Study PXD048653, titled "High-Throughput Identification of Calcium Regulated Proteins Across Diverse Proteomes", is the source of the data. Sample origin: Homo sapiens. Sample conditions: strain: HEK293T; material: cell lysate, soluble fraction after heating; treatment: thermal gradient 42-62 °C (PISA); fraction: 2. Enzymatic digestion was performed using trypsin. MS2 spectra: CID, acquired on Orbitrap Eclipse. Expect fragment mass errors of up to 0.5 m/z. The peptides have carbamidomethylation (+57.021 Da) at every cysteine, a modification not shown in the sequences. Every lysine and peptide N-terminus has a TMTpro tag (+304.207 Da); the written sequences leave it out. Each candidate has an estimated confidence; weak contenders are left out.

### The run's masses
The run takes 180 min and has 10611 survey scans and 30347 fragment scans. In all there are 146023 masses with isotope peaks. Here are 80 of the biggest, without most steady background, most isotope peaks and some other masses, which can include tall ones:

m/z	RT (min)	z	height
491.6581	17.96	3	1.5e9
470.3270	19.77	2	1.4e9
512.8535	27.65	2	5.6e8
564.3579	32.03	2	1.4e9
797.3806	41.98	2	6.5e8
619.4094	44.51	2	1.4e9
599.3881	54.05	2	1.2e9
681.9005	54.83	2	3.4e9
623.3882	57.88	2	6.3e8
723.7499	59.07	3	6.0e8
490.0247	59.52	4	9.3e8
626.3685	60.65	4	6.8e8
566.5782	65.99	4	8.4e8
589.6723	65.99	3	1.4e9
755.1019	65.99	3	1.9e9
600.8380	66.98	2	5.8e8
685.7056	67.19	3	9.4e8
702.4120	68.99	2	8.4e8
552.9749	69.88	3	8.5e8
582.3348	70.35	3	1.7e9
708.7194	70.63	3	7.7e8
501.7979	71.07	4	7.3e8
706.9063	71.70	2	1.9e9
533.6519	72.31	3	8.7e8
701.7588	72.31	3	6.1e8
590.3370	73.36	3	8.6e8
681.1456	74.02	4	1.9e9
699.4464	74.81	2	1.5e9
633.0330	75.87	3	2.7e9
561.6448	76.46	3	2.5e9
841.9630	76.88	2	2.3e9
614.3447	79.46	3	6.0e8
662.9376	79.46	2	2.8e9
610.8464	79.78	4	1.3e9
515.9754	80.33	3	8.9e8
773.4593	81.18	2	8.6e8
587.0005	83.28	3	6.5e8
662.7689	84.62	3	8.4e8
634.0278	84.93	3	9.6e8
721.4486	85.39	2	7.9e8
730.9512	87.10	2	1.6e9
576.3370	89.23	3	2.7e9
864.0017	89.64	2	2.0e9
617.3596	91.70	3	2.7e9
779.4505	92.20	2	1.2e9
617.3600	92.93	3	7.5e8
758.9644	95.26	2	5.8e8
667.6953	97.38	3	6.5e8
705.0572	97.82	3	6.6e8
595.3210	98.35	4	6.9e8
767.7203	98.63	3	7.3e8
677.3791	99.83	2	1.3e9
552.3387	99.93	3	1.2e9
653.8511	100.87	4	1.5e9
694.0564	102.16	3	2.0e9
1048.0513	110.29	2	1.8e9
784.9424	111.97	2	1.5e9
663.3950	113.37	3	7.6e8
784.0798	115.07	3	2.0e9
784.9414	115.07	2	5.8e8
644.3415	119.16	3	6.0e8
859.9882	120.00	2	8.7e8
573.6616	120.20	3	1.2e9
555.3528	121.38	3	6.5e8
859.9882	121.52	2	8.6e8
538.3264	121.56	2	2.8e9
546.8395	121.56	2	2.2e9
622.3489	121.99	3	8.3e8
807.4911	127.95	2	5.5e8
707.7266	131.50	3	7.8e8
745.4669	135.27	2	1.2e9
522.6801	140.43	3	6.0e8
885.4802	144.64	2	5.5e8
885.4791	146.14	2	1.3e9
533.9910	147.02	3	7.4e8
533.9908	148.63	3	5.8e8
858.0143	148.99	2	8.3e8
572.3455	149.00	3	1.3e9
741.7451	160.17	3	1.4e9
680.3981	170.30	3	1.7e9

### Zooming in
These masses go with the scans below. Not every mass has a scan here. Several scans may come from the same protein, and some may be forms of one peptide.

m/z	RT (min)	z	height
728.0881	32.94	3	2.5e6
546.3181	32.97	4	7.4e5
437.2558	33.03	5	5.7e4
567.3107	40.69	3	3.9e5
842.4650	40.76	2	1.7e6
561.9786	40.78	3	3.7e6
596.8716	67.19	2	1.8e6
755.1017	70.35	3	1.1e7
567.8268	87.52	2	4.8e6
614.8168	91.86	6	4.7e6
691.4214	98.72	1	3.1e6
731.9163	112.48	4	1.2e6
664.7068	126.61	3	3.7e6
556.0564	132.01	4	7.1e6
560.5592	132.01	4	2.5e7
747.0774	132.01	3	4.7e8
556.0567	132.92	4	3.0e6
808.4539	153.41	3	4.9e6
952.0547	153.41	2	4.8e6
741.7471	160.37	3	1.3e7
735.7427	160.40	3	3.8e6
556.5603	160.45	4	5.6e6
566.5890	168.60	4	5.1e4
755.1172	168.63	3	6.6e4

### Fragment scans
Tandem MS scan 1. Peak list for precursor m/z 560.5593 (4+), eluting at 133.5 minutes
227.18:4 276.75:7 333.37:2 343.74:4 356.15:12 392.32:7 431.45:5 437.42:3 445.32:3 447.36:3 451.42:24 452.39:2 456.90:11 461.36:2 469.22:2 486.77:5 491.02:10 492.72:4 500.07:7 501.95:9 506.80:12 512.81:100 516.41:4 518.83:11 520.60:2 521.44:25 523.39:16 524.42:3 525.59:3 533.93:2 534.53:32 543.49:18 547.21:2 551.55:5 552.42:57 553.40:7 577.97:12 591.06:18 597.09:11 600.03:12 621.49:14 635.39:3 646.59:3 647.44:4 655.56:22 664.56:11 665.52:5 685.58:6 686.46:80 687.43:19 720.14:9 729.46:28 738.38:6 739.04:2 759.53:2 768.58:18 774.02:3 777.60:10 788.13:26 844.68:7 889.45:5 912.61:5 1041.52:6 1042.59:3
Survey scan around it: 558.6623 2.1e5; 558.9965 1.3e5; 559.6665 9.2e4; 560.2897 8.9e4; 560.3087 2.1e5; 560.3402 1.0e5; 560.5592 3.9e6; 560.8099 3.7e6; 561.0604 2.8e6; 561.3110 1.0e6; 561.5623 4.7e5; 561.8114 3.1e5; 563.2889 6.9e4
ID: AFYPEEISSM(ox)VLTK [0.99]
Annotated peaks:
227.18 4 n/a
276.75 7 y2^2
333.37 2 y3^2
343.74 4 n/a
356.15 12 n/a
392.32 7 n/a
431.45 5 n/a
437.42 3 n/a
445.32 3 n/a
447.36 3 n/a
451.42 24 y1
452.39 2 y1 M+1
456.90 11 n/a
461.36 2 n/a
469.22 2 n/a
486.77 5 n/a
491.02 10 n/a
492.72 4 n/a
500.07 7 n/a
501.95 9 n/a
506.80 12 n/a
512.81 100 n/a
516.41 4 n/a
518.83 11 n/a
520.60 2 n/a
521.44 25 b6^2
523.39 16 b2
524.42 3 b2 M+1
525.59 3 n/a
533.93 2 n/a
534.53 32 y7-H2O^2 or y2-H2O
543.49 18 y7^2
547.21 2 n/a
551.55 5 n/a
552.42 57 y2
553.40 7 y2 M+1
577.97 12 b7^2
591.06 18 y8-H2O^2
597.09 11 n/a
600.03 12 y8^2
621.49 14 b8^2
635.39 3 n/a
646.59 3 n/a
647.44 4 y3-H2O
655.56 22 y9-H2O^2
664.56 11 y9^2
665.52 5 n/a
685.58 6 n/a
686.46 80 b3
687.43 19 b3 M+1
720.14 9 y10-H2O^2
729.46 28 n/a
738.38 6 b10^2
739.04 2 n/a
759.53 2 n/a
768.58 18 y11-H2O^2
774.02 3 n/a
777.60 10 y11^2
788.13 26 b11^2
844.68 7 b12^2
889.45 5 n/a
912.61 5 b5
1041.52 6 b6
1042.59 3 b6 M+1

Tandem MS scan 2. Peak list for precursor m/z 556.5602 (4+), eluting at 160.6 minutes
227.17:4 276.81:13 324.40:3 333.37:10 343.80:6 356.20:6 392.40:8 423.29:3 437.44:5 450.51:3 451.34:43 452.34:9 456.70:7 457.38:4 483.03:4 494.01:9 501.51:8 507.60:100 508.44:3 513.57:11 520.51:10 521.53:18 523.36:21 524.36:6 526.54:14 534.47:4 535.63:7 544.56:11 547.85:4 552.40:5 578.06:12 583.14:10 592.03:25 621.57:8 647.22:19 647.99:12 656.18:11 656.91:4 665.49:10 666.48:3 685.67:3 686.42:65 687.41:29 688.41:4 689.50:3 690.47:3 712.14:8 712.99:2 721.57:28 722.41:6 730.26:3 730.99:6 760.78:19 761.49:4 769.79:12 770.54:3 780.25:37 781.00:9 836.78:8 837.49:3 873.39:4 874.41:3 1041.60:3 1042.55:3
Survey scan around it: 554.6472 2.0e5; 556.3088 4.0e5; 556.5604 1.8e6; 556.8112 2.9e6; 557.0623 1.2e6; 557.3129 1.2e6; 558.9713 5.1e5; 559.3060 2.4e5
Relative to scan 1, this peptide measures about 16.00 Da lighter. Recurring here: scan 1's b6, b6^2, b7^2, b8^2, y1, y2, y2^2 and y3^2. Shifted by that mass, divided by the ion's charge: that scan's b11^2 to 780.25, b12^2 to 836.78, y8^2 to 592.03, y11^2 to 769.79.
ID: AFYPEEISSMVLTK [0.99]
Annotated peaks:
227.17 4 n/a
276.81 13 y2^2
324.40 3 n/a
333.37 10 y3^2
343.80 6 n/a
356.20 6 n/a
392.40 8 n/a
423.29 3 n/a
437.44 5 n/a
450.51 3 n/a
451.34 43 y1
452.34 9 y1 M+1
456.70 7 n/a
457.38 4 n/a
483.03 4 n/a
494.01 9 n/a
501.51 8 n/a
507.60 100 n/a
508.44 3 n/a
513.57 11 n/a
520.51 10 n/a
521.53 18 b6^2
523.36 21 b2
524.36 6 b2 M+1
526.54 14 y7-H2O^2
534.47 4 y2-H2O
535.63 7 n/a
544.56 11 n/a
547.85 4 n/a
552.40 5 y2
578.06 12 b7^2
583.14 10 n/a
592.03 25 y8^2
621.57 8 b8^2
647.22 19 n/a
647.99 12 n/a
656.18 11 b9-H2O^2 or y9^2
656.91 4 n/a
665.49 10 y3
666.48 3 y3 M+1
685.67 3 n/a
686.42 65 b3
687.41 29 b3 M+1
688.41 4 n/a
689.50 3 n/a
690.47 3 n/a
712.14 8 n/a
712.99 2 n/a
721.57 28 n/a
722.41 6 n/a
730.26 3 n/a
730.99 6 n/a
760.78 19 n/a
761.49 4 n/a
769.79 12 y11^2
770.54 3 n/a
780.25 37 b11^2
781.00 9 n/a
836.78 8 b12^2
837.49 3 n/a
873.39 4 n/a
874.41 3 n/a
1041.60 3 b6
1042.55 3 n/a

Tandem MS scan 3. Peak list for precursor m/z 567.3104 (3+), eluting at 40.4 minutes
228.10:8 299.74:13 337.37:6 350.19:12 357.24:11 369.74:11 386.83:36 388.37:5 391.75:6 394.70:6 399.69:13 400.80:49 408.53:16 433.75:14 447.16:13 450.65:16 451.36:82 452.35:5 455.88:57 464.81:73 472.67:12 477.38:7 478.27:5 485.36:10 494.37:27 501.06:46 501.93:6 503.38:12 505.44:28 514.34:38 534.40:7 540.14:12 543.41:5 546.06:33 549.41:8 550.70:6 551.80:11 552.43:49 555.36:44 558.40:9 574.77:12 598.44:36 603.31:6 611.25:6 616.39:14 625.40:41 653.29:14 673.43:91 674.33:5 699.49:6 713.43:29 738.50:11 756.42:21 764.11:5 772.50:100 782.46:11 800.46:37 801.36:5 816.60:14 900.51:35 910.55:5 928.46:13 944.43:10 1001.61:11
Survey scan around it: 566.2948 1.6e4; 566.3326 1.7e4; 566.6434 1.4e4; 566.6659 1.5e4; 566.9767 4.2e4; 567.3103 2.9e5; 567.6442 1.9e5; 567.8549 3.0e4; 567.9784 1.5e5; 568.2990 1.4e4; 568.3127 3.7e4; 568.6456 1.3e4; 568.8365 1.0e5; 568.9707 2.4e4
ID: GDPVVQSDM(ox)K [0.99]
Annotated peaks:
228.10 8 n/a
299.74 13 y2^2
337.37 6 n/a
350.19 12 n/a
357.24 11 y3^2
369.74 11 n/a
386.83 36 b5^2
388.37 5 n/a
391.75 6 n/a
394.70 6 n/a
399.69 13 n/a
400.80 49 y4^2
408.53 16 n/a
433.75 14 n/a
447.16 13 n/a
450.65 16 b6^2
451.36 82 y1
452.35 5 y1 M+1
455.88 57 n/a
464.81 73 y5^2
472.67 12 n/a
477.38 7 b2
478.27 5 n/a
485.36 10 b7-H2O^2
494.37 27 b7^2
501.06 46 n/a
501.93 6 n/a
503.38 12 n/a
505.44 28 y6-H2O^2
514.34 38 y6^2
534.40 7 n/a
540.14 12 n/a
543.41 5 n/a
546.06 33 n/a
549.41 8 n/a
550.70 6 n/a
551.80 11 b8^2
552.43 49 n/a
555.36 44 n/a
558.40 9 n/a
574.77 12 n/a
598.44 36 y2
603.31 6 n/a
611.25 6 n/a
616.39 14 b9-H2O^2
625.40 41 b9^2
653.29 14 n/a
673.43 91 b4
674.33 5 b4 M+1
699.49 6 n/a
713.43 29 y3
738.50 11 n/a
756.42 21 n/a
764.11 5 n/a
772.50 100 b5
782.46 11 y4-H2O
800.46 37 y4
801.36 5 y4 M+1
816.60 14 n/a
900.51 35 b6
910.55 5 y5-H2O
928.46 13 y5
944.43 10 n/a
1001.61 11 n/a

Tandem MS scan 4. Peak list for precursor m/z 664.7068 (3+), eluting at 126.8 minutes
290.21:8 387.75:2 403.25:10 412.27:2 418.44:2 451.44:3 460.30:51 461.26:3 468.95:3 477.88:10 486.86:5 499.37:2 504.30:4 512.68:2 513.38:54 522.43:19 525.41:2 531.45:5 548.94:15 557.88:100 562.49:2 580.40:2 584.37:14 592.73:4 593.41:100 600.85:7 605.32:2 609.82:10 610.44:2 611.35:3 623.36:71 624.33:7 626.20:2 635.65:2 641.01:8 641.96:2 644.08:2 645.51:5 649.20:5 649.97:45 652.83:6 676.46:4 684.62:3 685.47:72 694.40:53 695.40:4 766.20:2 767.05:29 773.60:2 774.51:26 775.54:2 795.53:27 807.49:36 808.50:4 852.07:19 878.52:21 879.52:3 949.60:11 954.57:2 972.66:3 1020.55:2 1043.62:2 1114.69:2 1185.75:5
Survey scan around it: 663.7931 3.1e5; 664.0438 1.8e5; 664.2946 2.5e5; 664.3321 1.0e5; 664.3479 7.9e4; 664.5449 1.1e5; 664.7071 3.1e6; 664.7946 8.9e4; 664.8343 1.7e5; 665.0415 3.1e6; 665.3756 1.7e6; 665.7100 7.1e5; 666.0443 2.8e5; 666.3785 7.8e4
ID: IINEPTAAAIAYGLDR [0.99]
Annotated peaks:
290.21 8 y2
387.75 2 n/a
403.25 10 y3
412.27 2 n/a
418.44 2 b1
451.44 3 n/a
460.30 51 y4
461.26 3 y4 M+1
468.95 3 n/a
477.88 10 n/a
486.86 5 n/a
499.37 2 n/a
504.30 4 n/a
512.68 2 n/a
513.38 54 b2-H2O
522.43 19 b7^2
525.41 2 n/a
531.45 5 b2
548.94 15 b8-H2O^2
557.88 100 b8^2
562.49 2 n/a
580.40 2 n/a
584.37 14 b9-H2O^2
592.73 4 n/a
593.41 100 b9^2
600.85 7 y12-H2O^2
605.32 2 n/a
609.82 10 y12^2
610.44 2 n/a
611.35 3 n/a
623.36 71 y5
624.33 7 y5 M+1
626.20 2 n/a
635.65 2 n/a
641.01 8 b10-H2O^2
641.96 2 n/a
644.08 2 n/a
645.51 5 b3
649.20 5 n/a
649.97 45 b10^2
652.83 6 n/a
676.46 4 n/a
684.62 3 n/a
685.47 72 b11^2
694.40 53 y6
695.40 4 y6 M+1
766.20 2 n/a
767.05 29 b12^2
773.60 2 n/a
774.51 26 b4
775.54 2 b4 M+1
795.53 27 b13^2
807.49 36 y7
808.50 4 y7 M+1
852.07 19 b14^2
878.52 21 y8
879.52 3 y8 M+1
949.60 11 y9
954.57 2 n/a
972.66 3 b6
1020.55 2 y10
1043.62 2 b7
1114.69 2 b8
1185.75 5 b9

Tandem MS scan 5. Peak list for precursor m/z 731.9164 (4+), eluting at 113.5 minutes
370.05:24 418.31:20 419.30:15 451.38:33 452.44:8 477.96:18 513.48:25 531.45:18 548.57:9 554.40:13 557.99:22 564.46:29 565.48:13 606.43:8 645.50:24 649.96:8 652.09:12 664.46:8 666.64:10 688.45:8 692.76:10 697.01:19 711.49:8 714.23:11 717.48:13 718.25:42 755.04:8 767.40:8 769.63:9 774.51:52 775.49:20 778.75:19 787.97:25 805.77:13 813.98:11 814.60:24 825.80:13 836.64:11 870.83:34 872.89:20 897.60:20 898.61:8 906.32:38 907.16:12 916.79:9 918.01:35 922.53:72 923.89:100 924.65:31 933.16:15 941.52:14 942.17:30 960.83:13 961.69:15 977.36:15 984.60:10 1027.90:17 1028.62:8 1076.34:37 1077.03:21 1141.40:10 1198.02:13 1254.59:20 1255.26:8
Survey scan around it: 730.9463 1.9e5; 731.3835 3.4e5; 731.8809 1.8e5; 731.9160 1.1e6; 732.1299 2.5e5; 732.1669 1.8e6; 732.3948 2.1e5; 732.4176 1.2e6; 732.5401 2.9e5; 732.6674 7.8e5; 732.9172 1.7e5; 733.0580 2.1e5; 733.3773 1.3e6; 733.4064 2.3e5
Against scan 4, the neutral mass is about 932.54 Da heavier. The peaks in common include that scan's b1, b2, b3, b4, b10^2 and b12^2. Shifted by that mass, divided by the ion's charge: scan 4's y12^2 to 1076.34 (y18^2 here).
ID: IINEPTAAAIAYGLDRTGKGER [0.99]
Annotated peaks:
370.05 24 n/a
418.31 20 b1
419.30 15 n/a
451.38 33 n/a
452.44 8 n/a
477.96 18 n/a
513.48 25 n/a
531.45 18 b2
548.57 9 n/a
554.40 13 y7^2
557.99 22 n/a
564.46 29 n/a
565.48 13 n/a
606.43 8 n/a
645.50 24 b3
649.96 8 b10^2
652.09 12 n/a
664.46 8 n/a
666.64 10 n/a
688.45 8 n/a
692.76 10 n/a
697.01 19 y10^2
711.49 8 n/a
714.23 11 n/a
717.48 13 n/a
718.25 42 n/a
755.04 8 n/a
767.40 8 b12^2
769.63 9 n/a
774.51 52 b4
775.49 20 b4 M+1
778.75 19 y11^2
787.97 25 n/a
805.77 13 n/a
813.98 11 y12^2
814.60 24 n/a
825.80 13 n/a
836.64 11 n/a
870.83 34 y13^2
872.89 20 n/a
897.60 20 n/a
898.61 8 n/a
906.32 38 y14^2
907.16 12 n/a
916.79 9 n/a
918.01 35 b21^3
922.53 72 n/a
923.89 100 n/a
924.65 31 n/a
933.16 15 n/a
941.52 14 y15^2
942.17 30 n/a
960.83 13 n/a
961.69 15 n/a
977.36 15 y16^2
984.60 10 n/a
1027.90 17 y17^2
1028.62 8 n/a
1076.34 37 y18^2
1077.03 21 n/a
1141.40 10 n/a
1198.02 13 y20^2
1254.59 20 y21^2
1255.26 8 n/a

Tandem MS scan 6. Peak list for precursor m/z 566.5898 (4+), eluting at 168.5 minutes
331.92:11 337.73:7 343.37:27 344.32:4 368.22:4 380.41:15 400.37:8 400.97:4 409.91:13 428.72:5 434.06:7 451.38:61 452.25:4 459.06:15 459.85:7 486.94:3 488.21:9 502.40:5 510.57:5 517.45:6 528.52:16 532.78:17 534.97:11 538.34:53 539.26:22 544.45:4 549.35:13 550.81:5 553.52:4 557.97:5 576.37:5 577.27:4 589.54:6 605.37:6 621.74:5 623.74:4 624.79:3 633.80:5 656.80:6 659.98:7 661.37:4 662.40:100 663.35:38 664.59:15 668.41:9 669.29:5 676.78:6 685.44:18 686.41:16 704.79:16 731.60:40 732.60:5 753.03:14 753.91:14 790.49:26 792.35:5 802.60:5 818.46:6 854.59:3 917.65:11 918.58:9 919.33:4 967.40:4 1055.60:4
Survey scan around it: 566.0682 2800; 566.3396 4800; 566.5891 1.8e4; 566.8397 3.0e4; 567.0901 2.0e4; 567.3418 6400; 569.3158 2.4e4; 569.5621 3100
ID: LMLPPPPLTASGVFSK [0.99]
Annotated peaks:
331.92 11 b3^2
337.73 7 n/a
343.37 27 y3^2
344.32 4 n/a
368.22 4 n/a
380.41 15 b4^2
400.37 8 n/a
400.97 4 n/a
409.91 13 n/a
428.72 5 n/a
434.06 7 n/a
451.38 61 y1
452.25 4 y1 M+1
459.06 15 n/a
459.85 7 n/a
486.94 3 n/a
488.21 9 n/a
502.40 5 n/a
510.57 5 n/a
517.45 6 n/a
528.52 16 n/a
532.78 17 n/a
534.97 11 n/a
538.34 53 y2
539.26 22 y2 M+1
544.45 4 n/a
549.35 13 b2
550.81 5 y8^2
553.52 4 n/a
557.97 5 n/a
576.37 5 n/a
577.27 4 n/a
589.54 6 n/a
605.37 6 n/a
621.74 5 n/a
623.74 4 n/a
624.79 3 n/a
633.80 5 n/a
656.80 6 n/a
659.98 7 n/a
661.37 4 n/a
662.40 100 b3
663.35 38 b3 M+1
664.59 15 n/a
668.41 9 b10^2 or y3-NH3
669.29 5 n/a
676.78 6 n/a
685.44 18 y3
686.41 16 n/a
704.79 16 y11^2
731.60 40 b12-H2O^2
732.60 5 n/a
753.03 14 y12^2
753.91 14 n/a
790.49 26 n/a
792.35 5 n/a
802.60 5 n/a
818.46 6 n/a
854.59 3 n/a
917.65 11 n/a
918.58 9 n/a
919.33 4 n/a
967.40 4 n/a
1055.60 4 n/a

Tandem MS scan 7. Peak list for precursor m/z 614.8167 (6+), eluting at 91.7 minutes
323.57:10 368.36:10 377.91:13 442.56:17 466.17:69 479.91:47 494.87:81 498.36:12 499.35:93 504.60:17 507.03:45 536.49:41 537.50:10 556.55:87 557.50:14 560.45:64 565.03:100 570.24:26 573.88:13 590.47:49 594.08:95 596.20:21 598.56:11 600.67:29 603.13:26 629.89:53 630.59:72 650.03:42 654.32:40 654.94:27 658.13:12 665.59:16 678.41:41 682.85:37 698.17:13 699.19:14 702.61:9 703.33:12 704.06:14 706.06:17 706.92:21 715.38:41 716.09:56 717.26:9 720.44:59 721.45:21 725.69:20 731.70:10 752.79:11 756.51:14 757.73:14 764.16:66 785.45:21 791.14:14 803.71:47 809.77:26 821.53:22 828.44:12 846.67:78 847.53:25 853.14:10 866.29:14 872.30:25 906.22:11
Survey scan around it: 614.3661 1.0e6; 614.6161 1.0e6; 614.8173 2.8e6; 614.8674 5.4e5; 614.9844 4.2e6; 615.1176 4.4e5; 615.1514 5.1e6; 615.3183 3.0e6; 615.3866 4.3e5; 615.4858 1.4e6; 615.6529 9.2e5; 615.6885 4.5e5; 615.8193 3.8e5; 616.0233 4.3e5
ID: ATAGDTHLGGEDFDNRLVN(deam)HFVEEFKR [0.50]; ATAGDTHLGGEDFDN(deam)RLVNHFVEEFKR [0.35]
Annotated peaks, taking the likeliest candidate:
323.57 10 n/a
368.36 10 n/a
377.91 13 y3^2
442.56 17 n/a
466.17 69 n/a
479.91 47 b7^2
494.87 81 n/a
498.36 12 n/a
499.35 93 n/a
504.60 17 n/a
507.03 45 y5^2
536.49 41 b8^2
537.50 10 n/a
556.55 87 n/a
557.50 14 n/a
560.45 64 n/a
565.03 100 b9^2
570.24 26 n/a
573.88 13 n/a
590.47 49 n/a
594.08 95 n/a
596.20 21 n/a
598.56 11 n/a
600.67 29 n/a
603.13 26 n/a
629.89 53 n/a
630.59 72 n/a
650.03 42 n/a
654.32 40 n/a
654.94 27 n/a
658.13 12 b11^2
665.59 16 n/a
678.41 41 n/a
682.85 37 n/a
698.17 13 n/a
699.19 14 n/a
702.61 9 n/a
703.33 12 n/a
704.06 14 n/a
706.06 17 n/a
706.92 21 n/a
715.38 41 b12^2
716.09 56 n/a
717.26 9 n/a
720.44 59 b5
721.45 21 b5 M+1
725.69 20 n/a
731.70 10 n/a
752.79 11 n/a
756.51 14 n/a
757.73 14 n/a
764.16 66 n/a
785.45 21 n/a
791.14 14 n/a
803.71 47 n/a
809.77 26 n/a
821.53 22 b6
828.44 12 n/a
846.67 78 b14^2
847.53 25 n/a
853.14 10 n/a
866.29 14 n/a
872.30 25 n/a
906.22 11 n/a

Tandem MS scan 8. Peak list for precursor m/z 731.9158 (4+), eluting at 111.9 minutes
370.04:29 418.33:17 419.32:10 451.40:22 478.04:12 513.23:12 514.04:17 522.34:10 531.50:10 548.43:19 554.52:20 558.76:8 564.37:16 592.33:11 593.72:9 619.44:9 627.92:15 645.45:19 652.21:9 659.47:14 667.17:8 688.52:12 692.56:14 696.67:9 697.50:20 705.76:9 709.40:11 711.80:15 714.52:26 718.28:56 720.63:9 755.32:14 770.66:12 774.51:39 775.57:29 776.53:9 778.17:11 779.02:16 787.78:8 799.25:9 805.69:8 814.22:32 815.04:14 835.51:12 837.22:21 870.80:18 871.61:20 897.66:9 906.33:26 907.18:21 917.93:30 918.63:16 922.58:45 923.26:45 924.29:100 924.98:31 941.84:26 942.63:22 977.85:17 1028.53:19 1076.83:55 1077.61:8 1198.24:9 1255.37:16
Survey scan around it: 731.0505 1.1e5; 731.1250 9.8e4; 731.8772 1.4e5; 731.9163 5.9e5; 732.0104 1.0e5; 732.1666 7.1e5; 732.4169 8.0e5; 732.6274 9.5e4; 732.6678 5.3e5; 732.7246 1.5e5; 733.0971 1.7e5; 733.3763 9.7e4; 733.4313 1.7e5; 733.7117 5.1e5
The same precursor as scan 5, but 2 min earlier. Recurring here: that scan's b3, b4, b21^3, y7^2, y12^2, y13^2, y14^2 and y15^2.
ID: IINEPTAAAIAYGLDRTGKGER [0.99]
Annotated peaks:
370.04 29 n/a
418.33 17 b1
419.32 10 n/a
451.40 22 n/a
478.04 12 n/a
513.23 12 n/a
514.04 17 n/a
522.34 10 n/a
531.50 10 b2
548.43 19 n/a
554.52 20 y7^2
558.76 8 n/a
564.37 16 n/a
592.33 11 n/a
593.72 9 n/a
619.44 9 n/a
627.92 15 n/a
645.45 19 b3
652.21 9 n/a
659.47 14 n/a
667.17 8 n/a
688.52 12 n/a
692.56 14 n/a
696.67 9 n/a
697.50 20 n/a
705.76 9 n/a
709.40 11 n/a
711.80 15 n/a
714.52 26 n/a
718.28 56 n/a
720.63 9 n/a
755.32 14 n/a
770.66 12 n/a
774.51 39 b4
775.57 29 n/a
776.53 9 n/a
778.17 11 n/a
779.02 16 n/a
787.78 8 n/a
799.25 9 n/a
805.69 8 n/a
814.22 32 y12^2
815.04 14 n/a
835.51 12 n/a
837.22 21 n/a
870.80 18 y13^2
871.61 20 b5
897.66 9 n/a
906.33 26 y14^2
907.18 21 n/a
917.93 30 b21^3
918.63 16 n/a
922.58 45 n/a
923.26 45 n/a
924.29 100 n/a
924.98 31 n/a
941.84 26 y15^2
942.63 22 n/a
977.85 17 n/a
1028.53 19 n/a
1076.83 55 n/a
1077.61 8 n/a
1198.24 9 n/a
1255.37 16 n/a

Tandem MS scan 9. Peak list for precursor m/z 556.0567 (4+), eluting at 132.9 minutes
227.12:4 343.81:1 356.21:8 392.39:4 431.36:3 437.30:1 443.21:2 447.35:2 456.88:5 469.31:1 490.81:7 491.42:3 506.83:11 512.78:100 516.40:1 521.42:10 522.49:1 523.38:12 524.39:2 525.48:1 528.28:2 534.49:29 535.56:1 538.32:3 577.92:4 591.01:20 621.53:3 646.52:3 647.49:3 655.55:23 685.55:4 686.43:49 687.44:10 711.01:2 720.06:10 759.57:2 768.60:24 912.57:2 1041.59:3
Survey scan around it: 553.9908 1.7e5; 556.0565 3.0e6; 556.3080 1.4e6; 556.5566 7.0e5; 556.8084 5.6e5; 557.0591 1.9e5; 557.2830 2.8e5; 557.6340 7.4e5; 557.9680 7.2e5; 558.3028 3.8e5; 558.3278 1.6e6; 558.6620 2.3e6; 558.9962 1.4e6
Compared with scan 1, this peptide measures about 18.01 Da lighter. The peaks in common include that scan's b2, b3, b5, b6, b6^2, b7^2 and b8^2. Shifted by that mass, divided by the ion's charge: scan 1's y8^2 to 591.01, y9^2 to 655.55, y11^2 to 768.60.
ID: AFYPEEISSM(ox)VLT(-h2o)K [0.90]
Annotated peaks:
227.12 4 n/a
343.81 1 n/a
356.21 8 n/a
392.39 4 b4^2
431.36 3 n/a
437.30 1 n/a
443.21 2 n/a
447.35 2 n/a
456.88 5 b5^2
469.31 1 n/a
490.81 7 y6^2
491.42 3 n/a
506.83 11 n/a
512.78 100 n/a
516.40 1 n/a
521.42 10 b6^2
522.49 1 n/a
523.38 12 b2
524.39 2 b2 M+1
525.48 1 n/a
528.28 2 n/a
534.49 29 y2 or y7^2
535.56 1 n/a
538.32 3 n/a
577.92 4 b7^2
591.01 20 y8^2
621.53 3 b8^2
646.52 3 y9-H2O^2
647.49 3 y3
655.55 23 y9^2
685.55 4 n/a
686.43 49 b3
687.44 10 b3 M+1
711.01 2 n/a
720.06 10 y10^2
759.57 2 y11-H2O^2
768.60 24 y11^2
912.57 2 b5
1041.59 3 b6

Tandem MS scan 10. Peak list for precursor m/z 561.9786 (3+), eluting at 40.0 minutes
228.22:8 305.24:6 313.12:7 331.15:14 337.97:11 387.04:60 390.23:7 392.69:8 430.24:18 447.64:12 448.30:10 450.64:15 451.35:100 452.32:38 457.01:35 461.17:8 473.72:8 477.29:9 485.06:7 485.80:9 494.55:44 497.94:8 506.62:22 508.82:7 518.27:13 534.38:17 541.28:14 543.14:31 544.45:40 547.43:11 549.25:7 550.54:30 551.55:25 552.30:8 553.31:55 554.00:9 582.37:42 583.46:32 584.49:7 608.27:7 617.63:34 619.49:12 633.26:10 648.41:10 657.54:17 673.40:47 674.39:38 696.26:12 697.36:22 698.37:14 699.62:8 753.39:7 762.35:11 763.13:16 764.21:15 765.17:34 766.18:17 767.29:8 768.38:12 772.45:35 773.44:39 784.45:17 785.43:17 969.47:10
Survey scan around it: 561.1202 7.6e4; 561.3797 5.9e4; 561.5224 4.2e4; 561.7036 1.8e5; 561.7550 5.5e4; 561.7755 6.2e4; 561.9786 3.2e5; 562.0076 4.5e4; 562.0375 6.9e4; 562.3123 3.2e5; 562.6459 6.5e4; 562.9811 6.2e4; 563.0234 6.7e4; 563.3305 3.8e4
Compared with scan 3, this peptide measures about 16.00 Da lighter. The peaks in common include scan 3's b2, b4, b5, b5^2, b7^2 and y1. Moved by the same mass, divided by the ion's charge: that scan's b9^2 to 617.63, y2 to 582.37, y3 to 697.36, y4 to 784.45, y4^2 to 392.69.
ID: GDPVVQSDMK [0.99]
Annotated peaks:
228.22 8 n/a
305.24 6 n/a
313.12 7 n/a
331.15 14 n/a
337.97 11 n/a
387.04 60 b5^2
390.23 7 n/a
392.69 8 y4^2
430.24 18 n/a
447.64 12 n/a
448.30 10 n/a
450.64 15 n/a
451.35 100 y1
452.32 38 y1 M+1
457.01 35 y5^2
461.17 8 n/a
473.72 8 n/a
477.29 9 b2
485.06 7 n/a
485.80 9 n/a
494.55 44 b7^2
497.94 8 n/a
506.62 22 y6^2
508.82 7 n/a
518.27 13 n/a
534.38 17 n/a
541.28 14 n/a
543.14 31 n/a
544.45 40 n/a
547.43 11 n/a
549.25 7 n/a
550.54 30 n/a
551.55 25 n/a
552.30 8 n/a
553.31 55 n/a
554.00 9 n/a
582.37 42 y2
583.46 32 n/a
584.49 7 n/a
608.27 7 b9-H2O^2
617.63 34 b9^2
619.49 12 n/a
633.26 10 n/a
648.41 10 n/a
657.54 17 n/a
673.40 47 b4
674.39 38 n/a
696.26 12 n/a
697.36 22 y3
698.37 14 n/a
699.62 8 n/a
753.39 7 n/a
762.35 11 n/a
763.13 16 n/a
764.21 15 n/a
765.17 34 n/a
766.18 17 n/a
767.29 8 n/a
768.38 12 n/a
772.45 35 b5
773.44 39 n/a
784.45 17 y4
785.43 17 n/a
969.47 10 n/a

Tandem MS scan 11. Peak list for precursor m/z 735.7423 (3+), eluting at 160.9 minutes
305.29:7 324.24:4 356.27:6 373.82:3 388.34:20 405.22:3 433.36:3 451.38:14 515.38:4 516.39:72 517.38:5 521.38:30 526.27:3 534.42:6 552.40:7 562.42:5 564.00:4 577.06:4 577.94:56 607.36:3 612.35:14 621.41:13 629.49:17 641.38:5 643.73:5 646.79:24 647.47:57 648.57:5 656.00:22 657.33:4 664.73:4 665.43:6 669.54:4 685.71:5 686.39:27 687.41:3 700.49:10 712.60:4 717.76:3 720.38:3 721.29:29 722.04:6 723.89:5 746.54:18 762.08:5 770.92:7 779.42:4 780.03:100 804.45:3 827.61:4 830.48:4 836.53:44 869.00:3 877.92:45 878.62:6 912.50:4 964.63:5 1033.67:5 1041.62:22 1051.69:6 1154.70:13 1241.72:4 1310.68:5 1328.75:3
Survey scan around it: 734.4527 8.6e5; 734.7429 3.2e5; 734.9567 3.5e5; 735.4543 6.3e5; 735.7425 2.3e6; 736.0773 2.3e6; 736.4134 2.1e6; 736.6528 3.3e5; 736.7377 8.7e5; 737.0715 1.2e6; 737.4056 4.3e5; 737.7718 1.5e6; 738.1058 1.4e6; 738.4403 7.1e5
ID: none found

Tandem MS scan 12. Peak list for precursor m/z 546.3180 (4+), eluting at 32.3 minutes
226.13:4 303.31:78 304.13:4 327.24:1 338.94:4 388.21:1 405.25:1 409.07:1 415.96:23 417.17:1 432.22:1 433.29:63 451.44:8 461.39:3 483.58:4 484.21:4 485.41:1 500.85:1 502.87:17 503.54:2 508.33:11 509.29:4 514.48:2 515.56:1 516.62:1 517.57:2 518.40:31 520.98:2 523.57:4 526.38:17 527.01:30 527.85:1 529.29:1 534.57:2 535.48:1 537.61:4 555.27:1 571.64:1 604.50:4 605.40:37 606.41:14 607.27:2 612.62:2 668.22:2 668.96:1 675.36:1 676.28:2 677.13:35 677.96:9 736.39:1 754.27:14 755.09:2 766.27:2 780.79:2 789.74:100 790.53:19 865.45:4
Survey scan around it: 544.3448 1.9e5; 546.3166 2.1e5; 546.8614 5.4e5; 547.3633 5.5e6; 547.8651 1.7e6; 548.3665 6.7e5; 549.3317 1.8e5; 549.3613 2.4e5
ID: EVKEEEPGAPGK [0.99]
Annotated peaks:
226.13 4 y1^2
303.31 78 y3^2
304.13 4 n/a
327.24 1 n/a
338.94 4 y4^2
388.21 1 n/a
405.25 1 n/a
409.07 1 n/a
415.96 23 y6^2
417.17 1 n/a
432.22 1 n/a
433.29 63 y1-H2O
451.44 8 y1
461.39 3 n/a
483.58 4 b3^2
484.21 4 n/a
485.41 1 n/a
500.85 1 n/a
502.87 17 n/a
503.54 2 n/a
508.33 11 y2
509.29 4 y2 M+1
514.48 2 n/a
515.56 1 n/a
516.62 1 n/a
517.57 2 n/a
518.40 31 n/a
520.98 2 n/a
523.57 4 n/a
526.38 17 n/a
527.01 30 n/a
527.85 1 n/a
529.29 1 n/a
534.57 2 n/a
535.48 1 n/a
537.61 4 n/a
555.27 1 n/a
571.64 1 n/a
604.50 4 n/a
605.40 37 y3
606.41 14 y3 M+1
607.27 2 n/a
612.62 2 b5^2
668.22 2 n/a
668.96 1 n/a
675.36 1 n/a
676.28 2 n/a
677.13 35 b6^2
677.96 9 n/a
736.39 1 n/a
754.27 14 b8^2
755.09 2 n/a
766.27 2 n/a
780.79 2 n/a
789.74 100 b9^2
790.53 19 n/a
865.45 4 n/a

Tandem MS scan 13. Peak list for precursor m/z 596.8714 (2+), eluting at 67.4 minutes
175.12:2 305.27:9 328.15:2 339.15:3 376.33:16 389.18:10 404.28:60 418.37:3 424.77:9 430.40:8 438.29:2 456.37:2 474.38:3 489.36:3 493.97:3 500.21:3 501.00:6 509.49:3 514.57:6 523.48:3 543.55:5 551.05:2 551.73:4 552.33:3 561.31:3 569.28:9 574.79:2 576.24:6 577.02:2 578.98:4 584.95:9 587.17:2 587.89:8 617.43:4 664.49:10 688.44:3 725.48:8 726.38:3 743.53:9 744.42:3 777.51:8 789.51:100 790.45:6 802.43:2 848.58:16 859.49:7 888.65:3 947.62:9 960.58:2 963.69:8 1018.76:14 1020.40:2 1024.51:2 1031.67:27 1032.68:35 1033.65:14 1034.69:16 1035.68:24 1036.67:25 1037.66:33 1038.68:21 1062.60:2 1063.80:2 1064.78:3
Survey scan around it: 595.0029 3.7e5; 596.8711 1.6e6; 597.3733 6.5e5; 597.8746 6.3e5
ID: VPYLAVAR [0.99]
Annotated peaks:
175.12 2 y1
305.27 9 n/a
328.15 2 y3-NH3
339.15 3 n/a
376.33 16 a1
389.18 10 n/a
404.28 60 b1
418.37 3 n/a
424.77 9 n/a
430.40 8 n/a
438.29 2 n/a
456.37 2 n/a
474.38 3 n/a
489.36 3 n/a
493.97 3 n/a
500.21 3 n/a
501.00 6 n/a
509.49 3 n/a
514.57 6 n/a
523.48 3 n/a
543.55 5 n/a
551.05 2 n/a
551.73 4 n/a
552.33 3 n/a
561.31 3 n/a
569.28 9 n/a
574.79 2 n/a
576.24 6 n/a
577.02 2 n/a
578.98 4 n/a
584.95 9 n/a
587.17 2 n/a
587.89 8 parent-H2O^2
617.43 4 n/a
664.49 10 b3
688.44 3 n/a
725.48 8 n/a
726.38 3 n/a
743.53 9 n/a
744.42 3 n/a
777.51 8 b4
789.51 100 y7
790.45 6 y7 M+1
802.43 2 n/a
848.58 16 b5
859.49 7 n/a
888.65 3 n/a
947.62 9 b6
960.58 2 n/a
963.69 8 n/a
1018.76 14 b7
1020.40 2 n/a
1024.51 2 n/a
1031.67 27 n/a
1032.68 35 n/a
1033.65 14 n/a
1034.69 16 n/a
1035.68 24 n/a
1036.67 25 n/a
1037.66 33 n/a
1038.68 21 n/a
1062.60 2 n/a
1063.80 2 n/a
1064.78 3 n/a

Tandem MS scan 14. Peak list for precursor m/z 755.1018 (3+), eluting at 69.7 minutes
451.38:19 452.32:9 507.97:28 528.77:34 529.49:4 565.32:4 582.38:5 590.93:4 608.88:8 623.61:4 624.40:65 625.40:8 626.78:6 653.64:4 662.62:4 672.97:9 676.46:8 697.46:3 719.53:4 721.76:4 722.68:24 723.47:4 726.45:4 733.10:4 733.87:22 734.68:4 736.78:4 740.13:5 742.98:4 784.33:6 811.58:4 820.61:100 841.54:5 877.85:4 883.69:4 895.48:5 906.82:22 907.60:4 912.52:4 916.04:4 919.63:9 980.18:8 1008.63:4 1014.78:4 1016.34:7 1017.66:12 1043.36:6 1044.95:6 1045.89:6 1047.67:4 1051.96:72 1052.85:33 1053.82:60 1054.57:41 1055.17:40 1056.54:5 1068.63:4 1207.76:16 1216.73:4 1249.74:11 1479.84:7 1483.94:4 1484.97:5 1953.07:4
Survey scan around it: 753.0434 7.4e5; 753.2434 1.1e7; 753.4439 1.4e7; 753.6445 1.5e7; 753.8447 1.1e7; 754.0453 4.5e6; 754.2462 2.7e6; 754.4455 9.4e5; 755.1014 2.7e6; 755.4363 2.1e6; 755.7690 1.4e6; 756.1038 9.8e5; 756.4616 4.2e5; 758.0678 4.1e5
Compared with scan 10, this peptide measures about 579.37 Da heavier. Recurring here: that scan's y1, y2 and y3. Shifted by that mass, divided by the ion's charge: that scan's b2 to 1056.54 (b4 here), b5^2 to 676.46 (b7^2 here).
ID: KFGDPVVQSDMK [0.90]
Annotated peaks:
451.38 19 y1
452.32 9 n/a
507.97 28 n/a
528.77 34 b4^2
529.49 4 n/a
565.32 4 y2-NH3
582.38 5 y2
590.93 4 n/a
608.88 8 n/a
623.61 4 n/a
624.40 65 n/a
625.40 8 n/a
626.78 6 n/a
653.64 4 n/a
662.62 4 n/a
672.97 9 n/a
676.46 8 b7^2
697.46 3 y3
719.53 4 n/a
721.76 4 n/a
722.68 24 n/a
723.47 4 n/a
726.45 4 n/a
733.10 4 n/a
733.87 22 n/a
734.68 4 n/a
736.78 4 n/a
740.13 5 n/a
742.98 4 n/a
784.33 6 n/a
811.58 4 n/a
820.61 100 n/a
841.54 5 b10^2
877.85 4 n/a
883.69 4 n/a
895.48 5 y5-NH3
906.82 22 b11^2
907.60 4 n/a
912.52 4 y5
916.04 4 n/a
919.63 9 n/a
980.18 8 n/a
1008.63 4 n/a
1014.78 4 n/a
1016.34 7 n/a
1017.66 12 n/a
1043.36 6 n/a
1044.95 6 n/a
1045.89 6 n/a
1047.67 4 n/a
1051.96 72 n/a
1052.85 33 n/a
1053.82 60 n/a
1054.57 41 n/a
1055.17 40 n/a
1056.54 5 b4
1068.63 4 n/a
1207.76 16 y8
1216.73 4 n/a
1249.74 11 n/a
1479.84 7 b8
1483.94 4 n/a
1484.97 5 n/a
1953.07 4 n/a

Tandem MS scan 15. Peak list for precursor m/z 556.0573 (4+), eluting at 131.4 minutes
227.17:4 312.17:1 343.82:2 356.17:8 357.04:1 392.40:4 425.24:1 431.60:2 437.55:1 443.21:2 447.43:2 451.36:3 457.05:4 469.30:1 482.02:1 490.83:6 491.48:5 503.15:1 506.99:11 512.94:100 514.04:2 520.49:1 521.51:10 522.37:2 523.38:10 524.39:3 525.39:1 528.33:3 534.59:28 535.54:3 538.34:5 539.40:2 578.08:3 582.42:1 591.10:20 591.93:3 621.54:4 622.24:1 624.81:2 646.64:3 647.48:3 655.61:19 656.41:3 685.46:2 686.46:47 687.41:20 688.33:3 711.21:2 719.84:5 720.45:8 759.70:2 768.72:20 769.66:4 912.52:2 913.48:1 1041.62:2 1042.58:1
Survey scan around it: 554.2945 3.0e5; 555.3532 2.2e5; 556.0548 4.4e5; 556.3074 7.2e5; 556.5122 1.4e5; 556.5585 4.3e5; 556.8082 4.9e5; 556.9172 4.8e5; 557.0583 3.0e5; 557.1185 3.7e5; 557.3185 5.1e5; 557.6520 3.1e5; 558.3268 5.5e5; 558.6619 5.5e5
The same precursor as scan 9, but 2 min earlier. Recurring here: that scan's b6^2, b7^2, b8^2, y6^2, y8^2, y9^2, y10^2 and y11^2.
ID: AFYPEEISSM(ox)VLT(-h2o)K [0.85]
Annotated peaks:
227.17 4 n/a
312.17 1 n/a
343.82 2 n/a
356.17 8 n/a
357.04 1 n/a
392.40 4 n/a
425.24 1 n/a
431.60 2 n/a
437.55 1 n/a
443.21 2 n/a
447.43 2 n/a
451.36 3 y1
457.05 4 n/a
469.30 1 n/a
482.02 1 n/a
490.83 6 y6^2
491.48 5 n/a
503.15 1 n/a
506.99 11 n/a
512.94 100 n/a
514.04 2 n/a
520.49 1 n/a
521.51 10 b6^2
522.37 2 n/a
523.38 10 b2
524.39 3 b2 M+1
525.39 1 n/a
528.33 3 n/a
534.59 28 y7^2 or y2
535.54 3 n/a
538.34 5 n/a
539.40 2 n/a
578.08 3 b7^2
582.42 1 n/a
591.10 20 y8^2
591.93 3 n/a
621.54 4 b8^2
622.24 1 n/a
624.81 2 n/a
646.64 3 n/a
647.48 3 n/a
655.61 19 y9^2
656.41 3 n/a
685.46 2 n/a
686.46 47 b3
687.41 20 b3 M+1
688.33 3 n/a
711.21 2 n/a
719.84 5 y10^2
720.45 8 n/a
759.70 2 n/a
768.72 20 y11^2
769.66 4 n/a
912.52 2 n/a
913.48 1 n/a
1041.62 2 b6
1042.58 1 b6 M+1

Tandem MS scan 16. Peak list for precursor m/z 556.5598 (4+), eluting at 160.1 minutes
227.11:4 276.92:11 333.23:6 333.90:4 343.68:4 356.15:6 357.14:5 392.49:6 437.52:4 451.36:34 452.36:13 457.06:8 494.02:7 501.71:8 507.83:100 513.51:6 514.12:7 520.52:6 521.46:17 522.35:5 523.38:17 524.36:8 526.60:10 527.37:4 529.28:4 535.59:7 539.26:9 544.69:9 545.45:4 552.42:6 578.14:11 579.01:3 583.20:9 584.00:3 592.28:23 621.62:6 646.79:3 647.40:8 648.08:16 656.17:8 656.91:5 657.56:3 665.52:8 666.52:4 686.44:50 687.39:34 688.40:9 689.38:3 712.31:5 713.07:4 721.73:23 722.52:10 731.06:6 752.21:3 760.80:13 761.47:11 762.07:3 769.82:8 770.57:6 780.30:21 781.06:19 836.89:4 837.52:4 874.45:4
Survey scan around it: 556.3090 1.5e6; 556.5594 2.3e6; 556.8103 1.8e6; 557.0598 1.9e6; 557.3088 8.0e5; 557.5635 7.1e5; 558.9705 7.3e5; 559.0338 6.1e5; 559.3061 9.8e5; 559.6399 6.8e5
The same precursor as scan 2 and at about the same time. Recurring here: that scan's b7^2, b11^2, y1, y2, y2^2, y3, y8^2 and y11^2.
ID: AFYPEEISSMVLTK [0.99]
Annotated peaks:
227.11 4 n/a
276.92 11 y2^2
333.23 6 n/a
333.90 4 n/a
343.68 4 n/a
356.15 6 n/a
357.14 5 n/a
392.49 6 n/a
437.52 4 n/a
451.36 34 y1
452.36 13 y1 M+1
457.06 8 n/a
494.02 7 n/a
501.71 8 n/a
507.83 100 n/a
513.51 6 n/a
514.12 7 n/a
520.52 6 n/a
521.46 17 b6^2
522.35 5 n/a
523.38 17 b2
524.36 8 n/a
526.60 10 y7-H2O^2
527.37 4 n/a
529.28 4 n/a
535.59 7 n/a
539.26 9 n/a
544.69 9 n/a
545.45 4 n/a
552.42 6 y2
578.14 11 b7^2
579.01 3 n/a
583.20 9 n/a
584.00 3 n/a
592.28 23 y8^2
621.62 6 n/a
646.79 3 n/a
647.40 8 y3-H2O or y9-H2O^2
648.08 16 n/a
656.17 8 n/a
656.91 5 n/a
657.56 3 n/a
665.52 8 y3
666.52 4 y3 M+1
686.44 50 b3
687.39 34 n/a
688.40 9 n/a
689.38 3 n/a
712.31 5 n/a
713.07 4 n/a
721.73 23 n/a
722.52 10 n/a
731.06 6 n/a
752.21 3 n/a
760.80 13 n/a
761.47 11 n/a
762.07 3 n/a
769.82 8 y11^2
770.57 6 n/a
780.30 21 b11^2
781.06 19 n/a
836.89 4 n/a
837.52 4 n/a
874.45 4 n/a

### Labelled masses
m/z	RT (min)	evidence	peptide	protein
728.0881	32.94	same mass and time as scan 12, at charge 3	EVKEEEPGAPGK	LIG1
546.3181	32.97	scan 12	EVKEEEPGAPGK	LIG1
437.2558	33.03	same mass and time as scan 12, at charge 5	EVKEEEPGAPGK	LIG1
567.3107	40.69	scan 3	GDPVVQSDM(ox)K	HSPA1A
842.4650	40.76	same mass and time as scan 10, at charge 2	GDPVVQSDMK	HSPA1A
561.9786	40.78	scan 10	GDPVVQSDMK	HSPA1A
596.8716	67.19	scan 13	VPYLAVAR	LIG1
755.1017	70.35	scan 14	KFGDPVVQSDMK	HSPA1A
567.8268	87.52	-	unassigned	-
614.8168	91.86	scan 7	ATAGDTHLGGEDFDNRLVN(deam)HFVEEFKR (site uncertain)	HSPA1A
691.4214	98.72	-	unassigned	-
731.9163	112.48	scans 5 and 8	IINEPTAAAIAYGLDRTGKGER	HSPA1A
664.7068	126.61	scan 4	IINEPTAAAIAYGLDR	HSPA1A (or a close relative)
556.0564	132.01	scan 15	AFYPEEISSM(ox)VLT(-h2o)K	HSPA1A (or a close relative)
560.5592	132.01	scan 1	AFYPEEISSM(ox)VLTK	HSPA1A (or a close relative)
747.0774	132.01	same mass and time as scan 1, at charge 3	AFYPEEISSM(ox)VLTK	HSPA1A (or a close relative)
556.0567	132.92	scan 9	AFYPEEISSM(ox)VLT(-h2o)K	HSPA1A (or a close relative)
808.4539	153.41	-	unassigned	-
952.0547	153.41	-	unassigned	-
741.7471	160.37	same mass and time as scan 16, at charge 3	AFYPEEISSMVLTK	HSPA1A (or a close relative)
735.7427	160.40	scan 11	unassigned	-
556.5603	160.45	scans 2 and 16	AFYPEEISSMVLTK	HSPA1A (or a close relative)
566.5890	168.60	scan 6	LMLPPPPLTASGVFSK	LIG1
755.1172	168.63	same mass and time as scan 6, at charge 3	LMLPPPPLTASGVFSK	LIG1

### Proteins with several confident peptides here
- Scans 1, 2, 3, 4, 5, 7, 8, 9, 10, 14, 15 and 16: 6 peptides of Heat shock 70 kDa protein 1A (HSPA1A, P0DMV8). These scans cover residues 77-88, 113-126, 172-193 and 221-247 of its 641 residues. 2 of the peptides could also come from a close relative.
- Scans 6, 12 and 13: 3 peptides of DNA ligase 1 (LIG1, P18858). These scans cover residues 242-253, 287-294 and 392-407 of its 919 residues.